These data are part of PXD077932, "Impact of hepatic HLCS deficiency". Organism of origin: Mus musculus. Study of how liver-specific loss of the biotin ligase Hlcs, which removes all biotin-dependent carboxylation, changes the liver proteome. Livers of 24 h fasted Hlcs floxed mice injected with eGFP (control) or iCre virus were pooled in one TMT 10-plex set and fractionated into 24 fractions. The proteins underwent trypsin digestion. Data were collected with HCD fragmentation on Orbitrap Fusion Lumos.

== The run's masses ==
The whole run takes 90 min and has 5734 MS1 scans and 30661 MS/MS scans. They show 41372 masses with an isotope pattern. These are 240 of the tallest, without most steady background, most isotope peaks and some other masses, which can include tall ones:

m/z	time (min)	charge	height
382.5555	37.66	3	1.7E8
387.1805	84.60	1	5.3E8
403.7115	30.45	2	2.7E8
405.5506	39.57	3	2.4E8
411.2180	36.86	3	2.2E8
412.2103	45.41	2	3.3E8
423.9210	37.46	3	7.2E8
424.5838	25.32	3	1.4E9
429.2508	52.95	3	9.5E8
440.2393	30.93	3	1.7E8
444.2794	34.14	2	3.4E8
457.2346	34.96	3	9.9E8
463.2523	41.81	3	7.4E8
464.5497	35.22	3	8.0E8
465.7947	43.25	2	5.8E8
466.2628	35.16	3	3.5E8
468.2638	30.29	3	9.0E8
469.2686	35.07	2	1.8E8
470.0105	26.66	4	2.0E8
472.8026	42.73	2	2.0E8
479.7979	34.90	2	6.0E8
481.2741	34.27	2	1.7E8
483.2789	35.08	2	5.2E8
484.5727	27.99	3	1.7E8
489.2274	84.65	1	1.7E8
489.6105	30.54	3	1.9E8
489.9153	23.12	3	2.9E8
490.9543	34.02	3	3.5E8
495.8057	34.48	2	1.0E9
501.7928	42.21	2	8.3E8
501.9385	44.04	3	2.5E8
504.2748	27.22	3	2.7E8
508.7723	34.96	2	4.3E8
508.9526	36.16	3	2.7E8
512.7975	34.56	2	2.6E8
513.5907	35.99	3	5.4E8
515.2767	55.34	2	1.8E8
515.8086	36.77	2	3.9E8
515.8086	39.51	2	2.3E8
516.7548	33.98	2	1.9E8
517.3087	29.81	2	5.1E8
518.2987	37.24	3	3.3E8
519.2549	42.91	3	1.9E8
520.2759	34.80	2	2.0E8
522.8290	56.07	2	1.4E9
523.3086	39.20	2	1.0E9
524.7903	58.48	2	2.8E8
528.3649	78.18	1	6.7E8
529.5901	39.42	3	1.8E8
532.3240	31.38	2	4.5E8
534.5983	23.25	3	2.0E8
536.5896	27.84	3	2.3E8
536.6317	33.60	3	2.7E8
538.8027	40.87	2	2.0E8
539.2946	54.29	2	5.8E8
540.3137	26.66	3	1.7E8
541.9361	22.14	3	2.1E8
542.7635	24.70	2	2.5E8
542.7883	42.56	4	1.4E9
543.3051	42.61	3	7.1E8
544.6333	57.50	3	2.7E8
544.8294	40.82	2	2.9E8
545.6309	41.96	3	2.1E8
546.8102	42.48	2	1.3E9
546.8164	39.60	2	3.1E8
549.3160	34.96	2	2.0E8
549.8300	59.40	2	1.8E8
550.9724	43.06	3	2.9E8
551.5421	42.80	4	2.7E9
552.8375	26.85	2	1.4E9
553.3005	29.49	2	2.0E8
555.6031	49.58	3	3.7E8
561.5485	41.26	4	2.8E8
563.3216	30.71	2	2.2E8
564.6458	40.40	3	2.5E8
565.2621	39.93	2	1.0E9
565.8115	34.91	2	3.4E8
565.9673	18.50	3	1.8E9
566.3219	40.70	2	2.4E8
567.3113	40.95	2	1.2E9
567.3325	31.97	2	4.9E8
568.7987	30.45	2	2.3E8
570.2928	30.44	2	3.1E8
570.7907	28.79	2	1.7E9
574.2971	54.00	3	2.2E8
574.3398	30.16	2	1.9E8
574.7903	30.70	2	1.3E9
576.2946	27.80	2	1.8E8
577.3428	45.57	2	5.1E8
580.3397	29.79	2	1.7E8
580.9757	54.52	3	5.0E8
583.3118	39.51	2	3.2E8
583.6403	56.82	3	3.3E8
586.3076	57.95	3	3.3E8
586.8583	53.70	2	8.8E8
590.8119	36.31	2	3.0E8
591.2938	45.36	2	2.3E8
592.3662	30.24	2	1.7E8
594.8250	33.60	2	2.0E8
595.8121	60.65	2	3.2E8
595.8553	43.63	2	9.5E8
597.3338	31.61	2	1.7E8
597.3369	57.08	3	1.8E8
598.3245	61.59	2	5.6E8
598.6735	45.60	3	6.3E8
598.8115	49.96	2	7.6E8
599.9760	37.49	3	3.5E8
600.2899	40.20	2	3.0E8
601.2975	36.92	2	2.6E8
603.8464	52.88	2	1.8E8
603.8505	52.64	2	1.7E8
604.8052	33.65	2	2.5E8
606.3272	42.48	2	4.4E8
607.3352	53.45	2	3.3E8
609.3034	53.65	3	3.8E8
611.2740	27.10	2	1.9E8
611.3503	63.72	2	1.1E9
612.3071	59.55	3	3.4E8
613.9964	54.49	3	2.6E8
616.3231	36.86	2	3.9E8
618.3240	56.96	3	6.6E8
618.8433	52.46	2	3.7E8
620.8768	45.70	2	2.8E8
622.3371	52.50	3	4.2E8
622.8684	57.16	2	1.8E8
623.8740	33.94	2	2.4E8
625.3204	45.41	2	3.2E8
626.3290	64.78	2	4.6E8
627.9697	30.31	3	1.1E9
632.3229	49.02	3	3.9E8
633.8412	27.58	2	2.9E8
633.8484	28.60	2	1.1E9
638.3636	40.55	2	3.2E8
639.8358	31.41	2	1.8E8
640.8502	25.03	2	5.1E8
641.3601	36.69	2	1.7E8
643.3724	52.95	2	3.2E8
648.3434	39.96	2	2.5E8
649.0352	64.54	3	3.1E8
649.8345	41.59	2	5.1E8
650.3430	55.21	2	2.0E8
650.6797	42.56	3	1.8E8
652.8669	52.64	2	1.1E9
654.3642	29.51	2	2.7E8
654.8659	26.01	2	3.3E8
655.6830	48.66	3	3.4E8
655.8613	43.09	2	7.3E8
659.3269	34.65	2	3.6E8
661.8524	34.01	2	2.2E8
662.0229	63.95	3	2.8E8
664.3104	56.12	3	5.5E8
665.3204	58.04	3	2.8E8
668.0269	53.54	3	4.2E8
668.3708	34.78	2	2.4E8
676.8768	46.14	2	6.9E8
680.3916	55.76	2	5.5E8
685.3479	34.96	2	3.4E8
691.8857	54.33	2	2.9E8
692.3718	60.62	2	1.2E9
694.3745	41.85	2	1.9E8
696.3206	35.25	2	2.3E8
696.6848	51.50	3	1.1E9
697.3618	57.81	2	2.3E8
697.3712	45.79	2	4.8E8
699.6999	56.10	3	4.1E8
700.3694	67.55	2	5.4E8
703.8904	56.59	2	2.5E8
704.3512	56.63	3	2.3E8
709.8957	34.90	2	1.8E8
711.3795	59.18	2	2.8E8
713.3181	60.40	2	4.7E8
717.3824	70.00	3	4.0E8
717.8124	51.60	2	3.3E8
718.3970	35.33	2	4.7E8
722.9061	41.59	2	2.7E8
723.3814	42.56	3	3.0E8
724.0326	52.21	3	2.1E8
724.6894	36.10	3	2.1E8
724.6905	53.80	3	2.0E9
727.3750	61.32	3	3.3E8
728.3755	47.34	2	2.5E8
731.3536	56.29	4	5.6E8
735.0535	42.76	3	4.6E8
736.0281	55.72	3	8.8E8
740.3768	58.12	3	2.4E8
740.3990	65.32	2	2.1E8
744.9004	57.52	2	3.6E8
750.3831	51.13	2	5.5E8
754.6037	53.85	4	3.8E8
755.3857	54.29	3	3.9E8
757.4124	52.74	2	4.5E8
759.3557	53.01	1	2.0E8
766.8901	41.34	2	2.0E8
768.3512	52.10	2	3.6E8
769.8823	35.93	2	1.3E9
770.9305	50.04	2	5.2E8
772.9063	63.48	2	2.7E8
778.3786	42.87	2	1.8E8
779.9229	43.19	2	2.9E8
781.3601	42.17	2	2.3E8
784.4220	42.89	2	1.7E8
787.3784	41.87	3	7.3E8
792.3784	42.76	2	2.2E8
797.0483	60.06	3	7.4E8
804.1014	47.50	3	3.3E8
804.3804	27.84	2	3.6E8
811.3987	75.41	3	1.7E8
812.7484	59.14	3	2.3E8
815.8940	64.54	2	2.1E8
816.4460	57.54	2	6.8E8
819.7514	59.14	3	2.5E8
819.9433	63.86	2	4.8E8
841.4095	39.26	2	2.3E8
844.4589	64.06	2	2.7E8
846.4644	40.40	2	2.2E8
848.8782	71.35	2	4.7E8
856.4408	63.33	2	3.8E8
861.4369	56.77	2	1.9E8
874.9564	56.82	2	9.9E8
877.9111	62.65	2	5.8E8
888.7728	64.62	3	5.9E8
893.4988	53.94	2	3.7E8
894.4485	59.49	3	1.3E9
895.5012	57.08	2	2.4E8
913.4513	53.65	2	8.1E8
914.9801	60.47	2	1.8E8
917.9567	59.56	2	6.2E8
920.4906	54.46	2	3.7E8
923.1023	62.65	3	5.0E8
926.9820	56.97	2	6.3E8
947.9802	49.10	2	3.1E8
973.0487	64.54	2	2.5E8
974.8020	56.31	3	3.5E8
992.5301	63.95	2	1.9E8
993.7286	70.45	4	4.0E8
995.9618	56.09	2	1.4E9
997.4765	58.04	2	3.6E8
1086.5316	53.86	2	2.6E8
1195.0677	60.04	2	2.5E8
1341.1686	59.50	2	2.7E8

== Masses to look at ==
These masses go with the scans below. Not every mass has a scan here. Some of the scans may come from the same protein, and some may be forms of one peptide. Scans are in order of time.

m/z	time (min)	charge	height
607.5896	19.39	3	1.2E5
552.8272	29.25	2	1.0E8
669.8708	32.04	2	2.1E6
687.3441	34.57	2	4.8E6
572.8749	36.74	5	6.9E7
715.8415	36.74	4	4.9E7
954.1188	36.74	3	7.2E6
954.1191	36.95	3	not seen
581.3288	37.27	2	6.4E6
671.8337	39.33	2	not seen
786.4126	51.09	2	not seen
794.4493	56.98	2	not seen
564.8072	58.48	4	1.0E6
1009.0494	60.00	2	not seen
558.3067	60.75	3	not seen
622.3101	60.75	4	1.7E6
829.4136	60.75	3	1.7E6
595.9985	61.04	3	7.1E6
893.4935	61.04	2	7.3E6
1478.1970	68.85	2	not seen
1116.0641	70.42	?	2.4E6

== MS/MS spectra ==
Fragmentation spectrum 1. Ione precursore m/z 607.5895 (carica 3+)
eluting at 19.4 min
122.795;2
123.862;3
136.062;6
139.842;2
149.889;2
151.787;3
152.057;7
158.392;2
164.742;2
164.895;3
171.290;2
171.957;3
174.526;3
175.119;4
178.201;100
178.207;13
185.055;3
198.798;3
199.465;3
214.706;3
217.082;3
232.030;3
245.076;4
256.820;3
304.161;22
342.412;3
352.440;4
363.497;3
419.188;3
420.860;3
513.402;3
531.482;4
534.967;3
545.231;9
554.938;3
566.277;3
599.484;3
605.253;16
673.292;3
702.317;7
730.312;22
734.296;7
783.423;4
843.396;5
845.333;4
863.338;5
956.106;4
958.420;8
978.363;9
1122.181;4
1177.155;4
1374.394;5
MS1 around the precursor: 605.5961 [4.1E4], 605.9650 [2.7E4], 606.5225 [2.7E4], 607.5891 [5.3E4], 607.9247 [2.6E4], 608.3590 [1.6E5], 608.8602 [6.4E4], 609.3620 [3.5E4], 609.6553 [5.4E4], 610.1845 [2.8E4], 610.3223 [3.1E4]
Labelled peaks:
175.119	y1 +R
304.161	y2 +E
419.188	y3 +D
605.253	y5 +GE
734.296	y6 +E
863.338	y7 +E
978.363	y8 +D
545.231	b5
673.292	b6 +Q
730.312	b7 +G
843.396	b8 +L
958.420	b9 +D
845.333	y7-H2O
702.317	a7
Potential peptides:
* DGRTDQGLDEEGEDER | very strong
Source protein: Integrator complex subunit 1 (Ints1, Q6P4S8)

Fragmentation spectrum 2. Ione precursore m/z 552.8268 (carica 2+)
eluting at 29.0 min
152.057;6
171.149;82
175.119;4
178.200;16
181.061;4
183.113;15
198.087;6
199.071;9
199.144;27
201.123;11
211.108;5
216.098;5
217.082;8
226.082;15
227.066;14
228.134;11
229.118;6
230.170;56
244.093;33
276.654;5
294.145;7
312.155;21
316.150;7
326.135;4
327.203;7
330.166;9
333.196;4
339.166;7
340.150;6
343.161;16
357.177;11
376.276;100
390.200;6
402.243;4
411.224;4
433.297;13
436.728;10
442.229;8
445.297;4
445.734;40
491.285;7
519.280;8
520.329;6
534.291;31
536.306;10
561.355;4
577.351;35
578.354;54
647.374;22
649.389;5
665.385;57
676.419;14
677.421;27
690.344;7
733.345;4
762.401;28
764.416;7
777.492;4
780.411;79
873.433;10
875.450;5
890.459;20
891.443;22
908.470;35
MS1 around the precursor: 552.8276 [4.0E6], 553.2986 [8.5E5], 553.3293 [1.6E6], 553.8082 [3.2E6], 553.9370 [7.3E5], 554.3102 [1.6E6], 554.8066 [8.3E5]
Labelled peaks:
376.276	y1 +K[TMT6plex]
433.297	y2 +G
520.329	y3 +S
577.351	y4 +G
676.419	y5 +V
201.123	b2 +LS
330.166	b3 +E
183.113	b2-H2O
312.155	b3-H2O
411.224	b4-H2O
316.150	int SEV
230.170	cleaved tag
Potential peptides:
* LSEVVGSGK[TMT6plex] | very strong
Source protein: Lipoamide acyltransferase component of branched-chain alpha-keto acid dehydrogenase complex, mitochondrial (Dbt, P53395)

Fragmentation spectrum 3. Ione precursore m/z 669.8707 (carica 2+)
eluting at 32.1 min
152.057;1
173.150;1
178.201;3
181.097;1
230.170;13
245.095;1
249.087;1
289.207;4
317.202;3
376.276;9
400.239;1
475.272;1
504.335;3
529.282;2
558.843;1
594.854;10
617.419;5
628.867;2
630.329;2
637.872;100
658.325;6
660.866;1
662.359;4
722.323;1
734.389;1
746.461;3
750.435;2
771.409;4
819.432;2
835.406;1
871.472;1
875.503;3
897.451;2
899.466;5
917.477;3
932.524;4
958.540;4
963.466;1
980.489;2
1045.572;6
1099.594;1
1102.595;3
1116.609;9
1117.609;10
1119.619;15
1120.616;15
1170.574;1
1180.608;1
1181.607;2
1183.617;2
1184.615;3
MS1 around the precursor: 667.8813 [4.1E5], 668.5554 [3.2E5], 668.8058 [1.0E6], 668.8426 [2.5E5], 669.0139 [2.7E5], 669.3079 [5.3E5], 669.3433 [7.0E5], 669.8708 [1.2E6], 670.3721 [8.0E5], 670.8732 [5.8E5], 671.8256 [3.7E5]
Labelled peaks:
376.276	y1 +K[TMT6plex]
504.335	y2 +Q
617.419	y3 +L
746.461	y4 +E
875.503	y5 +E
317.202	b1 +[TMT6plex]-S
722.323	b4 +M[Oxidation]EE
835.406	b5 +L
963.466	b6 +Q
958.540	y6-CH4SO
400.239	b2-CH4SO
529.282	b3-CH4SO
658.325	b4-CH4SO
771.409	b5-CH4SO
899.466	b6-CH4SO
289.207	a1
637.872	prec-CH4SO²⁺
660.866	prec-H2O²⁺
230.170	cleaved tag
Potential peptides:
* [TMT6plex]-SM[Oxidation]EELQK[TMT6plex] | strong
Source protein: Cell surface hyaluronidase (Cemip2, Q5FWI3)

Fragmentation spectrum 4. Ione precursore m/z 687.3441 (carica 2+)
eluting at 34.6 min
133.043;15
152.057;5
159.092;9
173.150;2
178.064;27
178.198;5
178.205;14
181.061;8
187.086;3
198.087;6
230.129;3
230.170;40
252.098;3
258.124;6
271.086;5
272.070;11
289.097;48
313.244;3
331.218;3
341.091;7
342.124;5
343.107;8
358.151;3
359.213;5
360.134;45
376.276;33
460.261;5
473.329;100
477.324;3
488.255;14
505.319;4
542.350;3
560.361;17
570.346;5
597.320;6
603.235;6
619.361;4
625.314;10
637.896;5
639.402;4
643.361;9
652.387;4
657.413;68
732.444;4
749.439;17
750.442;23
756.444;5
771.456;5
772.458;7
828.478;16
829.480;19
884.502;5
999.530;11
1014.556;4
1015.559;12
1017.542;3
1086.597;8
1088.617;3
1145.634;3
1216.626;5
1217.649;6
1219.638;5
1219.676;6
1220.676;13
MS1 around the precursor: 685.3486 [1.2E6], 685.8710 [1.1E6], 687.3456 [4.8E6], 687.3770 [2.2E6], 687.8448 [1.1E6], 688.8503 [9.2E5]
Labelled peaks:
376.276	y1 +K[TMT6plex]
473.329	y2 +P
560.361	y3 +S
657.413	y4 +P
771.456	y5 +N
828.478	y6 +G
1014.556	y7 +W
289.097	b2 +C[Carbamidomethyl]Q
360.134	b3 +A
603.235	b5 +WG
542.350	y3-H2O
639.402	y4-H2O
271.086	b2-H2O
272.070	b2-NH3
342.124	b3-H2O
343.107	b3-NH3
133.043	a1
230.129	int AW-CO
258.124	int AW
358.151	int WGN
159.092	Imm-W
230.170	cleaved tag
Potential peptides:
* C[Carbamidomethyl]QAWGNPSPK[TMT6plex] | very strong
Source protein: Intercellular adhesion molecule 1 (Icam1, P13597)

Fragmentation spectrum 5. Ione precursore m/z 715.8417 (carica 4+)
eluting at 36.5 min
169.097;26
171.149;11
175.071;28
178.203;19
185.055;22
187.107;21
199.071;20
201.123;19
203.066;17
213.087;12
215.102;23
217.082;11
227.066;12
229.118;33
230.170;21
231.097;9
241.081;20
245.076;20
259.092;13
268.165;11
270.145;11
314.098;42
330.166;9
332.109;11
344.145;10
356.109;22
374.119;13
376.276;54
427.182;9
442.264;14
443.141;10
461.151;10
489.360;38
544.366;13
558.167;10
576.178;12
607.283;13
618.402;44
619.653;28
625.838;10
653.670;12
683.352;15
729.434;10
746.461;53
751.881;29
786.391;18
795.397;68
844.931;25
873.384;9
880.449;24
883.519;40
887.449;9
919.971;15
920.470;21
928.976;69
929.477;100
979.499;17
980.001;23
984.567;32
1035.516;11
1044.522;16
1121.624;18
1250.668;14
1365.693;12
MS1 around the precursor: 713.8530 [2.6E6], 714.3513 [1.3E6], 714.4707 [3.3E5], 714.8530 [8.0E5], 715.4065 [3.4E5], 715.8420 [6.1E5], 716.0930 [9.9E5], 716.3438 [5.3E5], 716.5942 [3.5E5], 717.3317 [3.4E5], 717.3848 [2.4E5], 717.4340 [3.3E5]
Labelled peaks:
376.276	y1 +K[TMT6plex]
489.360	y2 +I
618.402	y3 +E
746.461	y4 +Q
883.519	y5 +H
442.264	y5²⁺
984.567	y6 +T
1121.624	y7 +H
1250.668	y8 +E
625.838	y8²⁺
1365.693	y9 +D
683.352	y9²⁺
751.881	y10²⁺ +H
795.397	y11²⁺ +S
844.931	y12²⁺ +V
880.449	y13²⁺ +A
928.976	y14²⁺ +P
619.653	y14³⁺
979.499	y15²⁺ +T
203.066	b2 +DS
332.109	b3 +E
461.151	b4 +E
576.178	b5 +D
729.434	y4-NH3
786.391	y11-H2O²⁺
919.971	y14-H2O²⁺
920.470	y14-NH3²⁺
1035.516	y16-NH3²⁺
185.055	b2-H2O
314.098	b3-H2O
443.141	b4-H2O
558.167	b5-H2O
175.071	a2
169.097	int PA
187.107	int VS
199.071	int SE-H2O
201.123	int VE-CO
213.087	int ET-H2O
215.102	int DV
217.082	int SE
227.066	int ED-H2O
229.118	int VE
231.097	int ET
241.081	int EE-H2O
245.076	int ED
259.092	int EE
268.165	int PAV
270.145	int TPA
330.166	int VET
344.145	int EDV
356.109	int EED-H2O
374.119	int EED
607.283	int PAVSHD
230.170	cleaved tag
929.477	y14²⁺ isotope
980.001	y15²⁺ isotope
Potential peptides:
* DSEEDVVETPAVSHDEHTHQEIK[TMT6plex] | very strong
Source protein: Lipoamide acyltransferase component of branched-chain alpha-keto acid dehydrogenase complex, mitochondrial (Dbt, P53395)

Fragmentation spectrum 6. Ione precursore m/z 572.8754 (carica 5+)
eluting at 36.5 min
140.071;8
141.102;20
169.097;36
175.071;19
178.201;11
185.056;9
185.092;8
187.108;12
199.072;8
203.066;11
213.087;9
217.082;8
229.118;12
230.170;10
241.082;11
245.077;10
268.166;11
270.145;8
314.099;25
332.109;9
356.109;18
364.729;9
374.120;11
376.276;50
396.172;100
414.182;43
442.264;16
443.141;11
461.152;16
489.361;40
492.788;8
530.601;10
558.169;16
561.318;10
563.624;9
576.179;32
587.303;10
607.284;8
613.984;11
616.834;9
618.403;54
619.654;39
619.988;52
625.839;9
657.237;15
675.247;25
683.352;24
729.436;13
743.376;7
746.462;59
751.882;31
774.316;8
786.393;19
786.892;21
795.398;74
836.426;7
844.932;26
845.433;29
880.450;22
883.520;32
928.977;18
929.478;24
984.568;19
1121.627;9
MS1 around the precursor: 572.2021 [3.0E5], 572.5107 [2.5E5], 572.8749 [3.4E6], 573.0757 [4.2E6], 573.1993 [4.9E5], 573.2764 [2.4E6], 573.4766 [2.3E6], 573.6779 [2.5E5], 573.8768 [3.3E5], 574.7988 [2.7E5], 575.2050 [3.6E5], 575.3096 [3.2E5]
The same neutral mass as scan 5, in a different charge state and at about the same time. Recurring here: scan 5's y8²⁺, y9²⁺, y10²⁺, y11²⁺, y12²⁺, y13²⁺, y14²⁺ and y14³⁺.
Labelled peaks:
376.276	y1 +K[TMT6plex]
489.361	y2 +I
618.403	y3 +E
746.462	y4 +Q
883.520	y5 +H
442.264	y5²⁺
984.568	y6 +T
492.788	y6²⁺
1121.627	y7 +H
561.318	y7²⁺
625.839	y8²⁺ +E
683.352	y9²⁺ +D
751.882	y10²⁺ +H
795.398	y11²⁺ +S
530.601	y11³⁺
844.932	y12²⁺ +V
563.624	y12³⁺
880.450	y13²⁺ +A
587.303	y13³⁺
928.977	y14²⁺ +P
619.654	y14³⁺
203.066	b2 +DS
332.109	b3 +E
461.152	b4 +E
576.179	b5 +D
675.247	b6 +V
774.316	b7 +V
729.436	y4-NH3
364.729	y4-H2O²⁺
616.834	y8-H2O²⁺
743.376	y10-NH3²⁺
786.393	y11-H2O²⁺
786.892	y11-NH3²⁺
836.426	y12-NH3²⁺
185.056	b2-H2O
314.099	b3-H2O
443.141	b4-H2O
558.169	b5-H2O
657.237	b6-H2O
175.071	a2
141.102	int PA-CO
169.097	int PA
187.108	int VS
199.072	int SE-H2O
217.082	int SE
229.118	int VE
245.077	int ED
268.166	int PAV
270.145	int TPA
356.109	int EED-H2O
374.120	int EED
607.284	int PAVSHD
230.170	cleaved tag
619.988	y14³⁺ isotope
845.433	y12²⁺ isotope
929.478	y14²⁺ isotope
Potential peptides:
* DSEEDVVETPAVSHDEHTHQEIK[TMT6plex] | very strong
Source protein: Lipoamide acyltransferase component of branched-chain alpha-keto acid dehydrogenase complex, mitochondrial (Dbt, P53395)

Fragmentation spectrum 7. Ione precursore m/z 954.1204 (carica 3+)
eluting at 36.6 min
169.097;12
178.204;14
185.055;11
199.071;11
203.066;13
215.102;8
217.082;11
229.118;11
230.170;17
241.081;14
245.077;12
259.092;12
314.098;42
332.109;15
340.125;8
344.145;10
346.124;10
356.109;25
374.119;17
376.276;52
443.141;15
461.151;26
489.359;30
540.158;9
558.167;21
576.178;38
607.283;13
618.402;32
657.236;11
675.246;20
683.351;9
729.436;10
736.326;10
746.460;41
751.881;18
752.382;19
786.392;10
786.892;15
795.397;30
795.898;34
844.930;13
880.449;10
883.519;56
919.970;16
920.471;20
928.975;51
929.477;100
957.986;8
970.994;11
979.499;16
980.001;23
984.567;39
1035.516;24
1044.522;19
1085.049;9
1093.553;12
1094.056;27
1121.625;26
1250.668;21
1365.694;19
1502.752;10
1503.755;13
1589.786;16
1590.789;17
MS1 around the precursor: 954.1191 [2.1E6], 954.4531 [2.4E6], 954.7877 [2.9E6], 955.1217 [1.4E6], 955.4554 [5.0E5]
Same neutral mass as scan 6, in a different charge state and at about the same time. The peaks in common include that scan's y6, y7, y9²⁺, y10²⁺, y11²⁺, y12²⁺, y13²⁺ and y14²⁺.
Labelled peaks:
376.276	y1 +K[TMT6plex]
489.359	y2 +I
618.402	y3 +E
746.460	y4 +Q
883.519	y5 +H
984.567	y6 +T
1121.625	y7 +H
1250.668	y8 +E
1365.694	y9 +D
683.351	y9²⁺
1502.752	y10 +H
751.881	y10²⁺
1589.786	y11 +S
795.397	y11²⁺
844.930	y12²⁺ +V
880.449	y13²⁺ +A
928.975	y14²⁺ +P
979.499	y15²⁺ +T
1093.553	y17²⁺ +VE
203.066	b2 +DS
332.109	b3 +E
461.151	b4 +E
576.178	b5 +D
675.246	b6 +V
729.436	y4-NH3
786.392	y11-H2O²⁺
919.970	y14-H2O²⁺
920.471	y14-NH3²⁺
970.994	y15-NH3²⁺
1035.516	y16-NH3²⁺
1085.049	y17-NH3²⁺
185.055	b2-H2O
314.098	b3-H2O
443.141	b4-H2O
558.167	b5-H2O
657.236	b6-H2O
169.097	int PA
199.071	int SE-H2O
215.102	int DV
217.082	int SE
229.118	int VE
241.081	int EE-H2O
245.077	int ED
259.092	int EE
340.125	int SHD
344.145	int EDV
346.124	int SEE
356.109	int EED-H2O
374.119	int EED
607.283	int PAVSHD
230.170	cleaved tag
752.382	y10²⁺ isotope
786.892	y11-H2O²⁺ isotope
795.898	y11²⁺ isotope
929.477	y14²⁺ isotope
980.001	y15²⁺ isotope
1094.056	y17²⁺ isotope
1503.755	y10 isotope
1590.789	y11 isotope
Potential peptides:
* DSEEDVVETPAVSHDEHTHQEIK[TMT6plex] | very strong
Source protein: Lipoamide acyltransferase component of branched-chain alpha-keto acid dehydrogenase complex, mitochondrial (Dbt, P53395)

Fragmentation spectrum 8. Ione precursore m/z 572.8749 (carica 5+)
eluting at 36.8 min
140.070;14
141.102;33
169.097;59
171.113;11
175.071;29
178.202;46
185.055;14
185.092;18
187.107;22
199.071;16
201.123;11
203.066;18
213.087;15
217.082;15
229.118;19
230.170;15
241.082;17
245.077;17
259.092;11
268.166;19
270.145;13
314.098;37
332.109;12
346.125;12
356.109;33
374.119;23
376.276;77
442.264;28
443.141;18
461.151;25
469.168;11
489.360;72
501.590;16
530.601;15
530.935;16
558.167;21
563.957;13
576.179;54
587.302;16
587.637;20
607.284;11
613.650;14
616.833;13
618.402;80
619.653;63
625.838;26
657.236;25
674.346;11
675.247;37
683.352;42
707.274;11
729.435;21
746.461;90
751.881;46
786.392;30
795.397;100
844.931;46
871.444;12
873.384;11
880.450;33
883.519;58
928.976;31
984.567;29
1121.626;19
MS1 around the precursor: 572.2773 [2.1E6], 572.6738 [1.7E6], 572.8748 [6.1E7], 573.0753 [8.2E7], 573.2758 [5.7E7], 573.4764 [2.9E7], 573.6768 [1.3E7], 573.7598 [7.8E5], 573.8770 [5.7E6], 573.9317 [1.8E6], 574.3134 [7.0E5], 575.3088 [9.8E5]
The same neutral mass as scan 5, in a different charge state and at about the same time. Recurring here: scan 5's y8²⁺, y9²⁺, y10²⁺, y11²⁺, y12²⁺, y13²⁺, y14²⁺ and y14³⁺.
Labelled peaks:
376.276	y1 +K[TMT6plex]
489.360	y2 +I
618.402	y3 +E
746.461	y4 +Q
883.519	y5 +H
442.264	y5²⁺
984.567	y6 +T
1121.626	y7 +H
625.838	y8²⁺ +E
683.352	y9²⁺ +D
751.881	y10²⁺ +H
501.590	y10³⁺
795.397	y11²⁺ +S
530.601	y11³⁺
844.931	y12²⁺ +V
880.450	y13²⁺ +A
587.302	y13³⁺
928.976	y14²⁺ +P
619.653	y14³⁺
203.066	b2 +DS
332.109	b3 +E
461.151	b4 +E
576.179	b5 +D
675.247	b6 +V
729.435	y4-NH3
616.833	y8-H2O²⁺
674.346	y9-H2O²⁺
786.392	y11-H2O²⁺
871.444	y13-H2O²⁺
185.055	b2-H2O
314.098	b3-H2O
443.141	b4-H2O
558.167	b5-H2O
657.236	b6-H2O
175.071	a2
141.102	int PA-CO
169.097	int PA
171.113	int AV
187.107	int VS
199.071	int SE-H2O
201.123	int VE-CO
217.082	int SE
229.118	int VE
241.082	int EE-H2O
245.077	int ED
259.092	int EE
268.166	int PAV
270.145	int TPA
346.125	int SEE
356.109	int EED-H2O
374.119	int EED
469.168	int SHDE
607.284	int PAVSHD
230.170	cleaved tag
530.935	y11³⁺ isotope
587.637	y13³⁺ isotope
Potential peptides:
* DSEEDVVETPAVSHDEHTHQEIK[TMT6plex] | very strong
Source protein: Lipoamide acyltransferase component of branched-chain alpha-keto acid dehydrogenase complex, mitochondrial (Dbt, P53395)

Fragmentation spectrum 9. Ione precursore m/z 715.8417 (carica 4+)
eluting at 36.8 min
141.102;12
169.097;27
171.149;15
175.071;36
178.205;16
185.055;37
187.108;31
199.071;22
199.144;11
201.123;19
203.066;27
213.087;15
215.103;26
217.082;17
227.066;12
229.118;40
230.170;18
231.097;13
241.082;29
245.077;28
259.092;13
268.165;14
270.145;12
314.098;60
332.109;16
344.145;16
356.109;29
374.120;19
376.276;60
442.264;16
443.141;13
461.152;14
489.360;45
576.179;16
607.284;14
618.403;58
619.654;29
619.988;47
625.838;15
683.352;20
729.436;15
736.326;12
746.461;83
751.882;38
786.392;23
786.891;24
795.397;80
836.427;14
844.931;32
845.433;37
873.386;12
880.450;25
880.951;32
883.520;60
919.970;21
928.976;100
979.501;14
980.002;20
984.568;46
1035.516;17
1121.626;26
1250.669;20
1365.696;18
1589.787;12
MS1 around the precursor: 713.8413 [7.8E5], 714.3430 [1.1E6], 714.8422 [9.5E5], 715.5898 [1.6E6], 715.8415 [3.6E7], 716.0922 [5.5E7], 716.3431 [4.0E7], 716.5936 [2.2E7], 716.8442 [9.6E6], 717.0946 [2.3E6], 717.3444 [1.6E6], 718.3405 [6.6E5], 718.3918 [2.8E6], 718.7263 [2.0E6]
Same precursor as scan 5 and at about the same time. The peaks in common include that scan's y9²⁺, y10²⁺, y11²⁺, y12²⁺, y13²⁺, y14²⁺, y14³⁺ and y15²⁺.
Labelled peaks:
376.276	y1 +K[TMT6plex]
489.360	y2 +I
618.403	y3 +E
746.461	y4 +Q
883.520	y5 +H
442.264	y5²⁺
984.568	y6 +T
1121.626	y7 +H
1250.669	y8 +E
625.838	y8²⁺
1365.696	y9 +D
683.352	y9²⁺
751.882	y10²⁺ +H
1589.787	y11 +S
795.397	y11²⁺
844.931	y12²⁺ +V
880.450	y13²⁺ +A
928.976	y14²⁺ +P
619.654	y14³⁺
979.501	y15²⁺ +T
203.066	b2 +DS
332.109	b3 +E
461.152	b4 +E
576.179	b5 +D
729.436	y4-NH3
786.392	y11-H2O²⁺
786.891	y11-NH3²⁺
919.970	y14-H2O²⁺
1035.516	y16-NH3²⁺
185.055	b2-H2O
314.098	b3-H2O
443.141	b4-H2O
175.071	a2
141.102	int PA-CO
169.097	int PA
171.149	int VV-CO
187.108	int VS
199.071	int SE-H2O
199.144	int VV
201.123	int VE-CO
213.087	int ET-H2O
215.103	int DV
217.082	int SE
227.066	int ED-H2O
229.118	int VE
231.097	int ET
241.082	int EE-H2O
245.077	int ED
259.092	int EE
268.165	int PAV
270.145	int TPA
344.145	int EDV
356.109	int EED-H2O
374.120	int EED
607.284	int PAVSHD
230.170	cleaved tag
619.988	y14³⁺ isotope
845.433	y12²⁺ isotope
880.951	y13²⁺ isotope
980.002	y15²⁺ isotope
Potential peptides:
* DSEEDVVETPAVSHDEHTHQEIK[TMT6plex] | very strong
Source protein: Lipoamide acyltransferase component of branched-chain alpha-keto acid dehydrogenase complex, mitochondrial (Dbt, P53395)

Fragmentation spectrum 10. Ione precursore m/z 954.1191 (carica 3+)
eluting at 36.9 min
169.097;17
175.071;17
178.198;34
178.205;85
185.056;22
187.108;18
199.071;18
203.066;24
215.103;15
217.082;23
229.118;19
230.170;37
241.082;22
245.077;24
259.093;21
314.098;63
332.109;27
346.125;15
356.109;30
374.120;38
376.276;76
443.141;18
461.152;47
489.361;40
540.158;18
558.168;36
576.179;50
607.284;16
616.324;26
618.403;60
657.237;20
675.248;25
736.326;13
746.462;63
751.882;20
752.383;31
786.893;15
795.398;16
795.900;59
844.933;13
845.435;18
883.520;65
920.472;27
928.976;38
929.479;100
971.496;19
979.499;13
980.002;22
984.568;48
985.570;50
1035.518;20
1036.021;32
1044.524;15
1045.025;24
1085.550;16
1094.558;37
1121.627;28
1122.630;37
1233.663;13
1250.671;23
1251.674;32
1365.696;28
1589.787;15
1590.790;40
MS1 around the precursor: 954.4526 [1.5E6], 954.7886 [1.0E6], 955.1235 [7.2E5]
Same neutral mass as scan 5, at another charge and at about the same time. Recurring here: that scan's y7, y8, y9, y10²⁺, y11²⁺, y12²⁺, y14²⁺ and y15²⁺.
Labelled peaks:
376.276	y1 +K[TMT6plex]
489.361	y2 +I
618.403	y3 +E
746.462	y4 +Q
883.520	y5 +H
984.568	y6 +T
1121.627	y7 +H
1250.671	y8 +E
1365.696	y9 +D
751.882	y10²⁺ +H
1589.787	y11 +S
795.398	y11²⁺
844.933	y12²⁺ +V
928.976	y14²⁺ +PA
979.499	y15²⁺ +T
203.066	b2 +DS
332.109	b3 +E
461.152	b4 +E
576.179	b5 +D
675.248	b6 +V
920.472	y14-NH3²⁺
1035.518	y16-NH3²⁺
185.056	b2-H2O
314.098	b3-H2O
443.141	b4-H2O
558.168	b5-H2O
657.237	b6-H2O
175.071	a2
169.097	int PA
187.108	int VS
199.071	int SE-H2O
215.103	int DV
217.082	int SE
229.118	int VE
241.082	int EE-H2O
245.077	int ED
259.093	int EE
346.125	int SEE
356.109	int EED-H2O
374.120	int EED
607.284	int PAVSHD
230.170	cleaved tag
752.383	y10²⁺ isotope
845.435	y12²⁺ isotope
980.002	y15²⁺ isotope
985.570	y6 isotope
1036.021	y16-NH3²⁺ isotope
1122.630	y7 isotope
1251.674	y8 isotope
Potential peptides:
* DSEEDVVETPAVSHDEHTHQEIK[TMT6plex] | very strong
Source protein: Lipoamide acyltransferase component of branched-chain alpha-keto acid dehydrogenase complex, mitochondrial (Dbt, P53395)

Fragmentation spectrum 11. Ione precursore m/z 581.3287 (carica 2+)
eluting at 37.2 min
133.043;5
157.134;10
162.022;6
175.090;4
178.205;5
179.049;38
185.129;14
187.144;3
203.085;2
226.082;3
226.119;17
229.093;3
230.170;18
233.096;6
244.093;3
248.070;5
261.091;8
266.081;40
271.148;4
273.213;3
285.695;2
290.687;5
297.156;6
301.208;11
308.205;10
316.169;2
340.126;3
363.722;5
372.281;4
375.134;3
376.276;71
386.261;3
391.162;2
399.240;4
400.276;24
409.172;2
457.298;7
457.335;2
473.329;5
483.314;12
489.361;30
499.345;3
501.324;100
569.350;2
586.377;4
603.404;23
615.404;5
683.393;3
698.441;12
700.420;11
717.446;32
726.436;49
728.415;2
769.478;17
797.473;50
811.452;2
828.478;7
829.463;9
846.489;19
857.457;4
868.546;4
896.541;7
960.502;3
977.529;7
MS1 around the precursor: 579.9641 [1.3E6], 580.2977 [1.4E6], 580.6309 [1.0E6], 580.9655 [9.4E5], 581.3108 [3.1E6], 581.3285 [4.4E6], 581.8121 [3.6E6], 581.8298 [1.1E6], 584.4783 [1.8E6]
Labelled peaks:
376.276	y1 +K[TMT6plex]
489.361	y2 +I
603.404	y3 +N
717.446	y4 +N
846.489	y5 +E
977.529	y6 +M
185.129	b2 +LA
316.169	b3 +M
586.377	y3-NH3
700.420	y4-NH3
828.478	y5-H2O
829.463	y5-NH3
960.502	y6-NH3
157.134	a2
375.134	int MEN
230.170	cleaved tag
Potential peptides:
* LAMENNIK[TMT6plex] | very strong
Source protein: Lipoamide acyltransferase component of branched-chain alpha-keto acid dehydrogenase complex, mitochondrial (Dbt, P53395)

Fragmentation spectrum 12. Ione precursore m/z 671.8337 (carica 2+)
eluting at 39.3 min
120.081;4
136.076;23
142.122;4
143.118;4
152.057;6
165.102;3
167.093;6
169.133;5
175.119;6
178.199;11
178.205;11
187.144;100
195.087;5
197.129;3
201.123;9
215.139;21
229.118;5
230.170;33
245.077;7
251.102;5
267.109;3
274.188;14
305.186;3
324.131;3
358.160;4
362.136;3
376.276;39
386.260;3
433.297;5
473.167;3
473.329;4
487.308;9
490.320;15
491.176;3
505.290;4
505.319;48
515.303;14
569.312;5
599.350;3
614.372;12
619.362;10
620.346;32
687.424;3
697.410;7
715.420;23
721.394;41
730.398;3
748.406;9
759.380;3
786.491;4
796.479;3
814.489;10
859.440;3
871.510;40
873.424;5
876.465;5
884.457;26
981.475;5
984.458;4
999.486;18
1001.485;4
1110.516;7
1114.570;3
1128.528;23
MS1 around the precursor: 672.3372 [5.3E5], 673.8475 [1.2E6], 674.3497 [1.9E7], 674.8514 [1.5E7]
Labelled peaks:
376.276	y1 +K[TMT6plex]
505.319	y2 +E
620.346	y3 +D
721.394	y4 +T
884.457	y5 +Y
999.486	y6 +D
1128.528	y7 +E
215.139	b2 +TI
487.308	y2-H2O
981.475	y6-H2O
1110.516	y7-H2O
197.129	b2-H2O
187.144	a2
245.077	int ED
358.160	int IED
136.076	Imm-Y
230.170	cleaved tag
Potential peptides:
* TIEDYTDEK[TMT6plex] | very strong
Source protein: Interleukin-1 receptor-associated kinase 4 (Irak4, Q8R4K2)

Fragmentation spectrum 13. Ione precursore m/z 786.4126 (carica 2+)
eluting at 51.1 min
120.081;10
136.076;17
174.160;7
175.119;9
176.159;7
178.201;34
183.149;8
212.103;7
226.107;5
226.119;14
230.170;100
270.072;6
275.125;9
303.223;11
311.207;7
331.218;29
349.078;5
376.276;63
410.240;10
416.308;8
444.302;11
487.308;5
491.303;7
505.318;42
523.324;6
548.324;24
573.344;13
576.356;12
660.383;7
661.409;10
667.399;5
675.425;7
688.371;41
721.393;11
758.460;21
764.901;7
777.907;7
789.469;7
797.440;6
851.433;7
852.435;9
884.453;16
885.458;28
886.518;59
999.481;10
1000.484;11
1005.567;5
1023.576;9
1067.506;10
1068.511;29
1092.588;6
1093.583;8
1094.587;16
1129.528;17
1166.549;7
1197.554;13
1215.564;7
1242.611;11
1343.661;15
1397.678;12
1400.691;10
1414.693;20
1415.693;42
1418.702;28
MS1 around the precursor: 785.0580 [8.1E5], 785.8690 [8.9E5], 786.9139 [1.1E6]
Against scan 12, the neutral mass is about 229.16 Da heavier. Shared peaks include that scan's y1, y2, y4, y5 and y6. Moved by the same mass: scan 12's b2 to 444.302.
Labelled peaks:
376.276	y1 +K[TMT6plex]
505.318	y2 +E
721.393	y4 +TD
884.453	y5 +Y
999.481	y6 +D
331.218	b1 +[TMT6plex]-T
444.302	b2 +I
573.344	b3 +E
688.371	b4 +D
851.433	b5 +Y
1067.506	b7 +TD
487.308	y2-H2O
303.223	a1
416.308	a2
777.907	prec-NH3²⁺
136.076	Imm-Y
230.170	cleaved tag
1000.484	y6 isotope
Potential peptides:
* [TMT6plex]-TIEDYTDEK[TMT6plex] | very strong
Source protein: Interleukin-1 receptor-associated kinase 4 (Irak4, Q8R4K2)

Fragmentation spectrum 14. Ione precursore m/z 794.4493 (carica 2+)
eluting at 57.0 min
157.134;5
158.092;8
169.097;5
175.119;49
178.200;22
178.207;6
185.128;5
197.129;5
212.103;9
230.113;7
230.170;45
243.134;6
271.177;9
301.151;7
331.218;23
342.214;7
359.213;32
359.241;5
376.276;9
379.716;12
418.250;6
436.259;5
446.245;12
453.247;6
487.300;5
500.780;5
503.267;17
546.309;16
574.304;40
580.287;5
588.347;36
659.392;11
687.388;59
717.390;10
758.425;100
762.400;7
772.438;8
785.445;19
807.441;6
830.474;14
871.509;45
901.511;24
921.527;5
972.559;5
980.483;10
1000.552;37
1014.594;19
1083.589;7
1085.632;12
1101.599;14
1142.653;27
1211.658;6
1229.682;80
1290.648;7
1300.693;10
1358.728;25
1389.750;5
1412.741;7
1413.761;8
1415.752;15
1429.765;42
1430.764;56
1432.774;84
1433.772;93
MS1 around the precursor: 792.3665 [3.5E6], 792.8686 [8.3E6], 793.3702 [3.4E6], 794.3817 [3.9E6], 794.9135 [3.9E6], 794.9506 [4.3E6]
Labelled peaks:
175.119	y1 +R
359.241	y3 +AL
487.300	y4 +Q
588.347	y5 +T
717.390	y6 +E
830.474	y7 +L
901.511	y8 +A
1014.594	y9 +L
1085.632	y10 +A
1142.653	y11 +G
1229.682	y12 +S
359.213	b1 +[TMT6plex]-E
446.245	b2 +S
503.267	b3 +G
574.304	b4 +A
687.388	b5 +L
758.425	b6 +A
871.509	b7 +L
1000.552	b8 +E
1101.599	b9 +T
1300.693	b11 +QA
158.092	y1-NH3
271.177	y2-NH3
342.214	y3-NH3
1083.589	b9-H2O
1211.658	b10-H2O
331.218	a1
418.250	a2
546.309	a4
659.392	a5
972.559	a8
785.445	prec-H2O²⁺
157.134	int AL-CO
185.128	int AL
212.103	int TQ-H2O
230.113	int TQ
243.134	int LE
301.151	int TQA
230.170	cleaved tag
Potential peptides:
* [TMT6plex]-ESGALALETQALR | very strong
Source protein: C-type lectin domain family 4 member F (Clec4f, P70194)

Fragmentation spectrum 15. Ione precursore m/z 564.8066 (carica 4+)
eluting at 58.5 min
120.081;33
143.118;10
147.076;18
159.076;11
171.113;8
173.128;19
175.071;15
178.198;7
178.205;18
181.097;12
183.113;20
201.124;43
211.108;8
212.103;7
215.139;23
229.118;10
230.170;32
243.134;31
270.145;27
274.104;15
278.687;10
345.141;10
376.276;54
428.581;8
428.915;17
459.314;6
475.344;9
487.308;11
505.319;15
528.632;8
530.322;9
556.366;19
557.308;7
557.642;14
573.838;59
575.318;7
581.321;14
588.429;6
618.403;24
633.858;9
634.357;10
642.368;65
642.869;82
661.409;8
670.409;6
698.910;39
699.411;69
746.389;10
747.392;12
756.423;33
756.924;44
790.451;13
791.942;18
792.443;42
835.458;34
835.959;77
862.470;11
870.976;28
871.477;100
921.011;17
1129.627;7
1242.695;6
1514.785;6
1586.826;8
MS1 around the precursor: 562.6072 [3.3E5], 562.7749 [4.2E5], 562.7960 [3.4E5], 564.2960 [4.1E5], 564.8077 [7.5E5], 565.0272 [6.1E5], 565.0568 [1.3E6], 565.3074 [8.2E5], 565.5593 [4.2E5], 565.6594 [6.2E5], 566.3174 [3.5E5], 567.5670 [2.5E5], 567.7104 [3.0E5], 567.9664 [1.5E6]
Labelled peaks:
376.276	y1 +K[TMT6plex]
505.319	y2 +E
618.403	y3 +L
790.451	y5 +GD
530.322	y7²⁺ +LR
573.838	y8²⁺ +S
642.368	y9²⁺ +H
428.581	y9³⁺
698.910	y10²⁺ +I
756.423	y11²⁺ +D
791.942	y12²⁺ +A
835.458	y13²⁺ +S
557.308	y13³⁺
870.976	y14²⁺ +A
175.071	b2 +SS
487.308	y2-H2O
633.858	y9-NH3²⁺
862.470	y14-NH3²⁺
270.145	b3-H2O
147.076	a2
274.104	int SAD
345.141	int ASAD
230.170	cleaved tag
634.357	y9-NH3²⁺ isotope
642.869	y9²⁺ isotope
756.924	y11²⁺ isotope
Potential peptides:
* SSLEVASADIHSLRGDLEK[TMT6plex] | very strong
Source protein: C-type lectin domain family 4 member F (Clec4f, P70194)

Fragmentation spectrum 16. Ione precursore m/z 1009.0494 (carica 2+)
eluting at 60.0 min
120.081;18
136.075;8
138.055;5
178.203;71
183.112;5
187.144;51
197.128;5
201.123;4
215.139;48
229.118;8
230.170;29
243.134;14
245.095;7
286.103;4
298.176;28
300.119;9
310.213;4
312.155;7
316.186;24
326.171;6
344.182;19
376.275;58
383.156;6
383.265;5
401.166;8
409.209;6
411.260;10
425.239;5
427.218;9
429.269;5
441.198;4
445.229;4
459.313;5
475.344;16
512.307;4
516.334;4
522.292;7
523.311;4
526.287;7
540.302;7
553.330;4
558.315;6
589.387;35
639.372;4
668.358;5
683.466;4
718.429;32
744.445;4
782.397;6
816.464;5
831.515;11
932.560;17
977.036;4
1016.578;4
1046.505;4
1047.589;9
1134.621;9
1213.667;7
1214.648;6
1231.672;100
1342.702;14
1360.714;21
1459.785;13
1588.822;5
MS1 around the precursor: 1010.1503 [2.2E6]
Labelled peaks:
376.275	y1 +K[TMT6plex]
475.344	y2 +V
589.387	y3 +N
718.429	y4 +E
831.515	y5 +I
932.560	y6 +T
1047.589	y7 +D
1134.621	y8 +S
1231.672	y9 +P
1360.714	y10 +E
1459.785	y11 +V
1588.822	y12 +E
215.139	b2 +TI
316.186	b3 +T
429.269	b4 +L
558.315	b5 +E
1213.667	y9-H2O
1214.648	y9-NH3
1342.702	y10-H2O
197.128	b2-H2O
298.176	b3-H2O
411.260	b4-H2O
540.302	b5-H2O
639.372	b6-H2O
187.144	a2
201.123	int EV-CO
229.118	int EV
243.134	int LE
300.119	int PSD
326.171	int VEP
344.182	int TLE
401.166	int PSDT
230.170	cleaved tag
Potential peptides:
* TITLEVEPSDTIENVK[TMT6plex] | very strong
Source protein: Ubiquitin-ribosomal protein eS31 fusion protein (Rps27a, P62983) (or a close relative)

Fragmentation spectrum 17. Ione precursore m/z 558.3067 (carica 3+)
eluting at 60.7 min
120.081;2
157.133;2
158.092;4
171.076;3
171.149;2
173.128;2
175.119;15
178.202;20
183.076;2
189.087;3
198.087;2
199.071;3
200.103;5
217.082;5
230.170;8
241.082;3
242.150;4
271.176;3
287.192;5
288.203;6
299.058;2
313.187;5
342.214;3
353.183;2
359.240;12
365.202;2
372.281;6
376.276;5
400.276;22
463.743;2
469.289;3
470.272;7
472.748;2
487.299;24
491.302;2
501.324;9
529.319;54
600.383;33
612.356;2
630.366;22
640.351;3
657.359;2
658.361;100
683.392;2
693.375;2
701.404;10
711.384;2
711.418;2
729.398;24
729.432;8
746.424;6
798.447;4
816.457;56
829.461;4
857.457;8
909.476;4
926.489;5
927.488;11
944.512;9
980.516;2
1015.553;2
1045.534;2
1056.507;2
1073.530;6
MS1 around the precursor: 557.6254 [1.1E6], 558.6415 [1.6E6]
Labelled peaks:
175.119	y1 +R
288.203	y2 +L
359.240	y3 +A
487.299	y4 +Q
600.383	y5 +I
729.432	y6 +E
816.457	y7 +S
944.512	y8 +Q
1015.553	y9 +A
287.192	b1 +[TMT6plex]-G
400.276	b2 +L
529.319	b3 +E
658.361	b4 +E
729.398	b5 +A
857.457	b6 +Q
1073.530	b8 +SE
158.092	y1-NH3
271.176	y2-NH3
342.214	y3-NH3
469.289	y4-H2O
470.272	y4-NH3
711.418	y6-H2O
798.447	y7-H2O
927.488	y8-NH3
640.351	b4-H2O
711.384	b5-H2O
1056.507	b8-NH3
372.281	a2
501.324	a3
630.366	a4
701.404	a5
829.461	a6
1045.534	a8
189.087	int SE-CO
199.071	int SE-H2O
200.103	int AQ
217.082	int SE
242.150	int IQ
313.187	int IQA
230.170	cleaved tag
Potential peptides:
* [TMT6plex]-GLEEAQSEIQALR | very strong
Source protein: C-type lectin domain family 4 member F (Clec4f, P70194)

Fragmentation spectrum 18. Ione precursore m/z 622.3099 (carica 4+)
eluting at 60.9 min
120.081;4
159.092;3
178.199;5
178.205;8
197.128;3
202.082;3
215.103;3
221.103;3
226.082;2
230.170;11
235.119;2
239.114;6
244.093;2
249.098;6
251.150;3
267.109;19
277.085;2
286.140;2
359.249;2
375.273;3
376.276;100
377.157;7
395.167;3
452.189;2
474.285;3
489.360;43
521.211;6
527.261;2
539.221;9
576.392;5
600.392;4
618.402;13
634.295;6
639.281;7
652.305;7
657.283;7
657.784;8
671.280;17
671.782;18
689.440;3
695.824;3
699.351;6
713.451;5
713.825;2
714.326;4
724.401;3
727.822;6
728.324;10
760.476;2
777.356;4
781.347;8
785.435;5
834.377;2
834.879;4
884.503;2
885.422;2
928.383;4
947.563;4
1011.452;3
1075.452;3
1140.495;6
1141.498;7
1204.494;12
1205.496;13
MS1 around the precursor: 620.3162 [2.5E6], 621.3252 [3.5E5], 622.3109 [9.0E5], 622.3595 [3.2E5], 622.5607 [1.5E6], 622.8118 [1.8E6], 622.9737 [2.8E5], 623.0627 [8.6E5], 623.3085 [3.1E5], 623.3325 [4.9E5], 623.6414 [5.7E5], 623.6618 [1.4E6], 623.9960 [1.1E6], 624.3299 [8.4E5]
Labelled peaks:
376.276	y1 +K[TMT6plex]
489.360	y2 +L
618.402	y3 +E
267.109	b2 +HE
395.167	b3 +Q
452.189	b4 +G
539.221	b5 +S
652.305	b6 +I
781.347	b7 +E
928.383	b8 +M[Oxidation]
1075.452	b9 +F
1204.494	b10 +E
671.280	b11²⁺ +H
727.822	b12²⁺ +L
777.356	b13²⁺ +V
834.377	b14²⁺ +N
359.249	y1-NH3
600.392	y3-H2O
249.098	b2-H2O
377.157	b3-H2O
521.211	b5-H2O
634.295	b6-H2O
1011.452	b9-CH4SO
1140.495	b10-CH4SO
239.114	a2
202.082	int NS
226.082	int NE-H2O
244.093	int NE
251.150	int HL
277.085	int EM[Oxidation]
527.261	int FEHL
120.081	Imm-F
230.170	cleaved tag
671.782	b11²⁺ isotope
728.324	b12²⁺ isotope
1141.498	b10-CH4SO isotope
1205.496	b10 isotope
Potential peptides:
* HEQGSIEM[Oxidation]FEHLVNSNELK[TMT6plex] | very strong
Source protein: Deoxynucleoside triphosphate triphosphohydrolase SAMHD1 (Samhd1, Q60710)

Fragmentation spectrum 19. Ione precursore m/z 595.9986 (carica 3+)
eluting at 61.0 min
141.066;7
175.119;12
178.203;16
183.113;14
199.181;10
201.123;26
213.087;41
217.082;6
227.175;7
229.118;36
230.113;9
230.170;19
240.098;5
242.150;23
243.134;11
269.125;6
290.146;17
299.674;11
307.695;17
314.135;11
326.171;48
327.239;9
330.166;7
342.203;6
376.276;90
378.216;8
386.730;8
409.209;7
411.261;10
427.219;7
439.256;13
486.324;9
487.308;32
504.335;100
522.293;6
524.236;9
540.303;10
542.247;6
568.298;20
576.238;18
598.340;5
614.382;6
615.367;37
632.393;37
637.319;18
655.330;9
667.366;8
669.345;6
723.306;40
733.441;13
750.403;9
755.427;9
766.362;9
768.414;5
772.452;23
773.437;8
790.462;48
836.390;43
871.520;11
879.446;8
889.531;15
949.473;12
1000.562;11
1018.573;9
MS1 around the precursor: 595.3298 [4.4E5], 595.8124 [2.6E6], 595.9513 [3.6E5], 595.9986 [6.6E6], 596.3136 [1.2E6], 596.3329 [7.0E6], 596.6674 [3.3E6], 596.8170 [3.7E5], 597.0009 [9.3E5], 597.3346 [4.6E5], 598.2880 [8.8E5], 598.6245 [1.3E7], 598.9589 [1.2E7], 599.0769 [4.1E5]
Labelled peaks:
376.276	y1 +K[TMT6plex]
504.335	y2 +Q
632.393	y3 +Q
733.441	y4 +T
790.462	y5 +G
889.531	y6 +V
1018.573	y7 +E
229.118	b2 +LD
330.166	b3 +T
427.219	b4 +P
542.247	b5 +D
655.330	b6 +L
768.414	b7 +L
486.324	y2-H2O
487.308	y2-NH3
614.382	y3-H2O
615.367	y3-NH3
772.452	y5-H2O
773.437	y5-NH3
386.730	y5-H2O²⁺
871.520	y6-H2O
1000.562	y7-H2O
409.209	b4-H2O
524.236	b5-H2O
637.319	b6-H2O
750.403	b7-H2O
879.446	b8-H2O
201.123	a2
199.181	int LL-CO
213.087	int PD
217.082	int DT
227.175	int LL
230.113	int TQ
243.134	int LE
314.135	int DTP
326.171	int PDL
342.203	int DLL
439.256	int PDLL
568.298	int PDLLE
667.366	int PDLLEV
230.170	cleaved tag
Potential peptides:
* LDTPDLLEVGTQQK[TMT6plex] | very strong
Source protein: Intercellular adhesion molecule 1 (Icam1, P13597)

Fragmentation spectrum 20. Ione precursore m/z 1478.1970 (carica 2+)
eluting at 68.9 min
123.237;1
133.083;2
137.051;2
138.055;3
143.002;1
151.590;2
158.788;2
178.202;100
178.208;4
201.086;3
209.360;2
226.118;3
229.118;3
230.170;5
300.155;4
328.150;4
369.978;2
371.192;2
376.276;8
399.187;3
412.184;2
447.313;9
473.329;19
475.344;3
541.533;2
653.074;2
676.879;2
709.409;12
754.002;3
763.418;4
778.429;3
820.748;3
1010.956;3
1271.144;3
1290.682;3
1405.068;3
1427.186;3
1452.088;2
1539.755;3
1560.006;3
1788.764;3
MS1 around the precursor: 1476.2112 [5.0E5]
Labelled peaks: nothing assigned
Potential peptides: unidentified

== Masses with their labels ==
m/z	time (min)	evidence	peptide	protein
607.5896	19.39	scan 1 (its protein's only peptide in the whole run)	DGRTDQGLDEEGEDER	Ints1 (rests on one peptide)
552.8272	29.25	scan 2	LSEVVGSGK[TMT6plex]	Dbt
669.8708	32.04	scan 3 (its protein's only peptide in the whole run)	[TMT6plex]-SM[Oxidation]EELQK[TMT6plex]	Cemip2 (rests on one peptide)
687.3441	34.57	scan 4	C[Carbamidomethyl]QAWGNPSPK[TMT6plex]	Icam1
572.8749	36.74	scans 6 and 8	DSEEDVVETPAVSHDEHTHQEIK[TMT6plex]	Dbt
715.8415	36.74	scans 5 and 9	DSEEDVVETPAVSHDEHTHQEIK[TMT6plex]	Dbt
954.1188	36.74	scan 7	DSEEDVVETPAVSHDEHTHQEIK[TMT6plex]	Dbt
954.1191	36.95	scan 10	DSEEDVVETPAVSHDEHTHQEIK[TMT6plex]	Dbt
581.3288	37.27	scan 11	LAMENNIK[TMT6plex]	Dbt
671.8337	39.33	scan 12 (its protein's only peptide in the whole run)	TIEDYTDEK[TMT6plex]	Irak4 (rests on one peptide)
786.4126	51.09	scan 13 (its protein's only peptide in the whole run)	[TMT6plex]-TIEDYTDEK[TMT6plex]	Irak4 (rests on one peptide)
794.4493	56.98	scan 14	[TMT6plex]-ESGALALETQALR	Clec4f
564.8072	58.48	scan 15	SSLEVASADIHSLRGDLEK[TMT6plex]	Clec4f
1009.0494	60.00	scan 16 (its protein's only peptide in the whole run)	TITLEVEPSDTIENVK[TMT6plex]	Rps27a (or a close relative) (rests on one peptide)
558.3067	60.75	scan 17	[TMT6plex]-GLEEAQSEIQALR	Clec4f
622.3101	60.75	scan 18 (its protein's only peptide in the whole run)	HEQGSIEM[Oxidation]FEHLVNSNELK[TMT6plex]	Samhd1 (rests on one peptide)
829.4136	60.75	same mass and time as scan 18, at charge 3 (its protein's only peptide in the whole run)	HEQGSIEM[Oxidation]FEHLVNSNELK[TMT6plex]	Samhd1 (rests on one peptide)
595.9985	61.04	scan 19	LDTPDLLEVGTQQK[TMT6plex]	Icam1
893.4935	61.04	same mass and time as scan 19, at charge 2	LDTPDLLEVGTQQK[TMT6plex]	Icam1
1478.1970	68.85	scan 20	unknown	-
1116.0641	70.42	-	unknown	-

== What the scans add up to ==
- Scans 2, 5, 6, 7, 8, 9, 10 and 11: 3 peptides of Lipoamide acyltransferase component of branched-chain alpha-keto acid dehydrogenase complex, mitochondrial (Dbt, P53395). These scans cover residues 145-167 and 180-196 of its 482 residues.
- Scans 4 and 19: 2 peptides of Intercellular adhesion molecule 1 (Icam1, P13597). These scans cover residues 223-236 and 422-431 of its 537 residues.
- Scans 14, 15 and 17: 3 peptides of C-type lectin domain family 4 member F (Clec4f, P70194). These scans cover residues 160-191 and 220-232 of its 548 residues.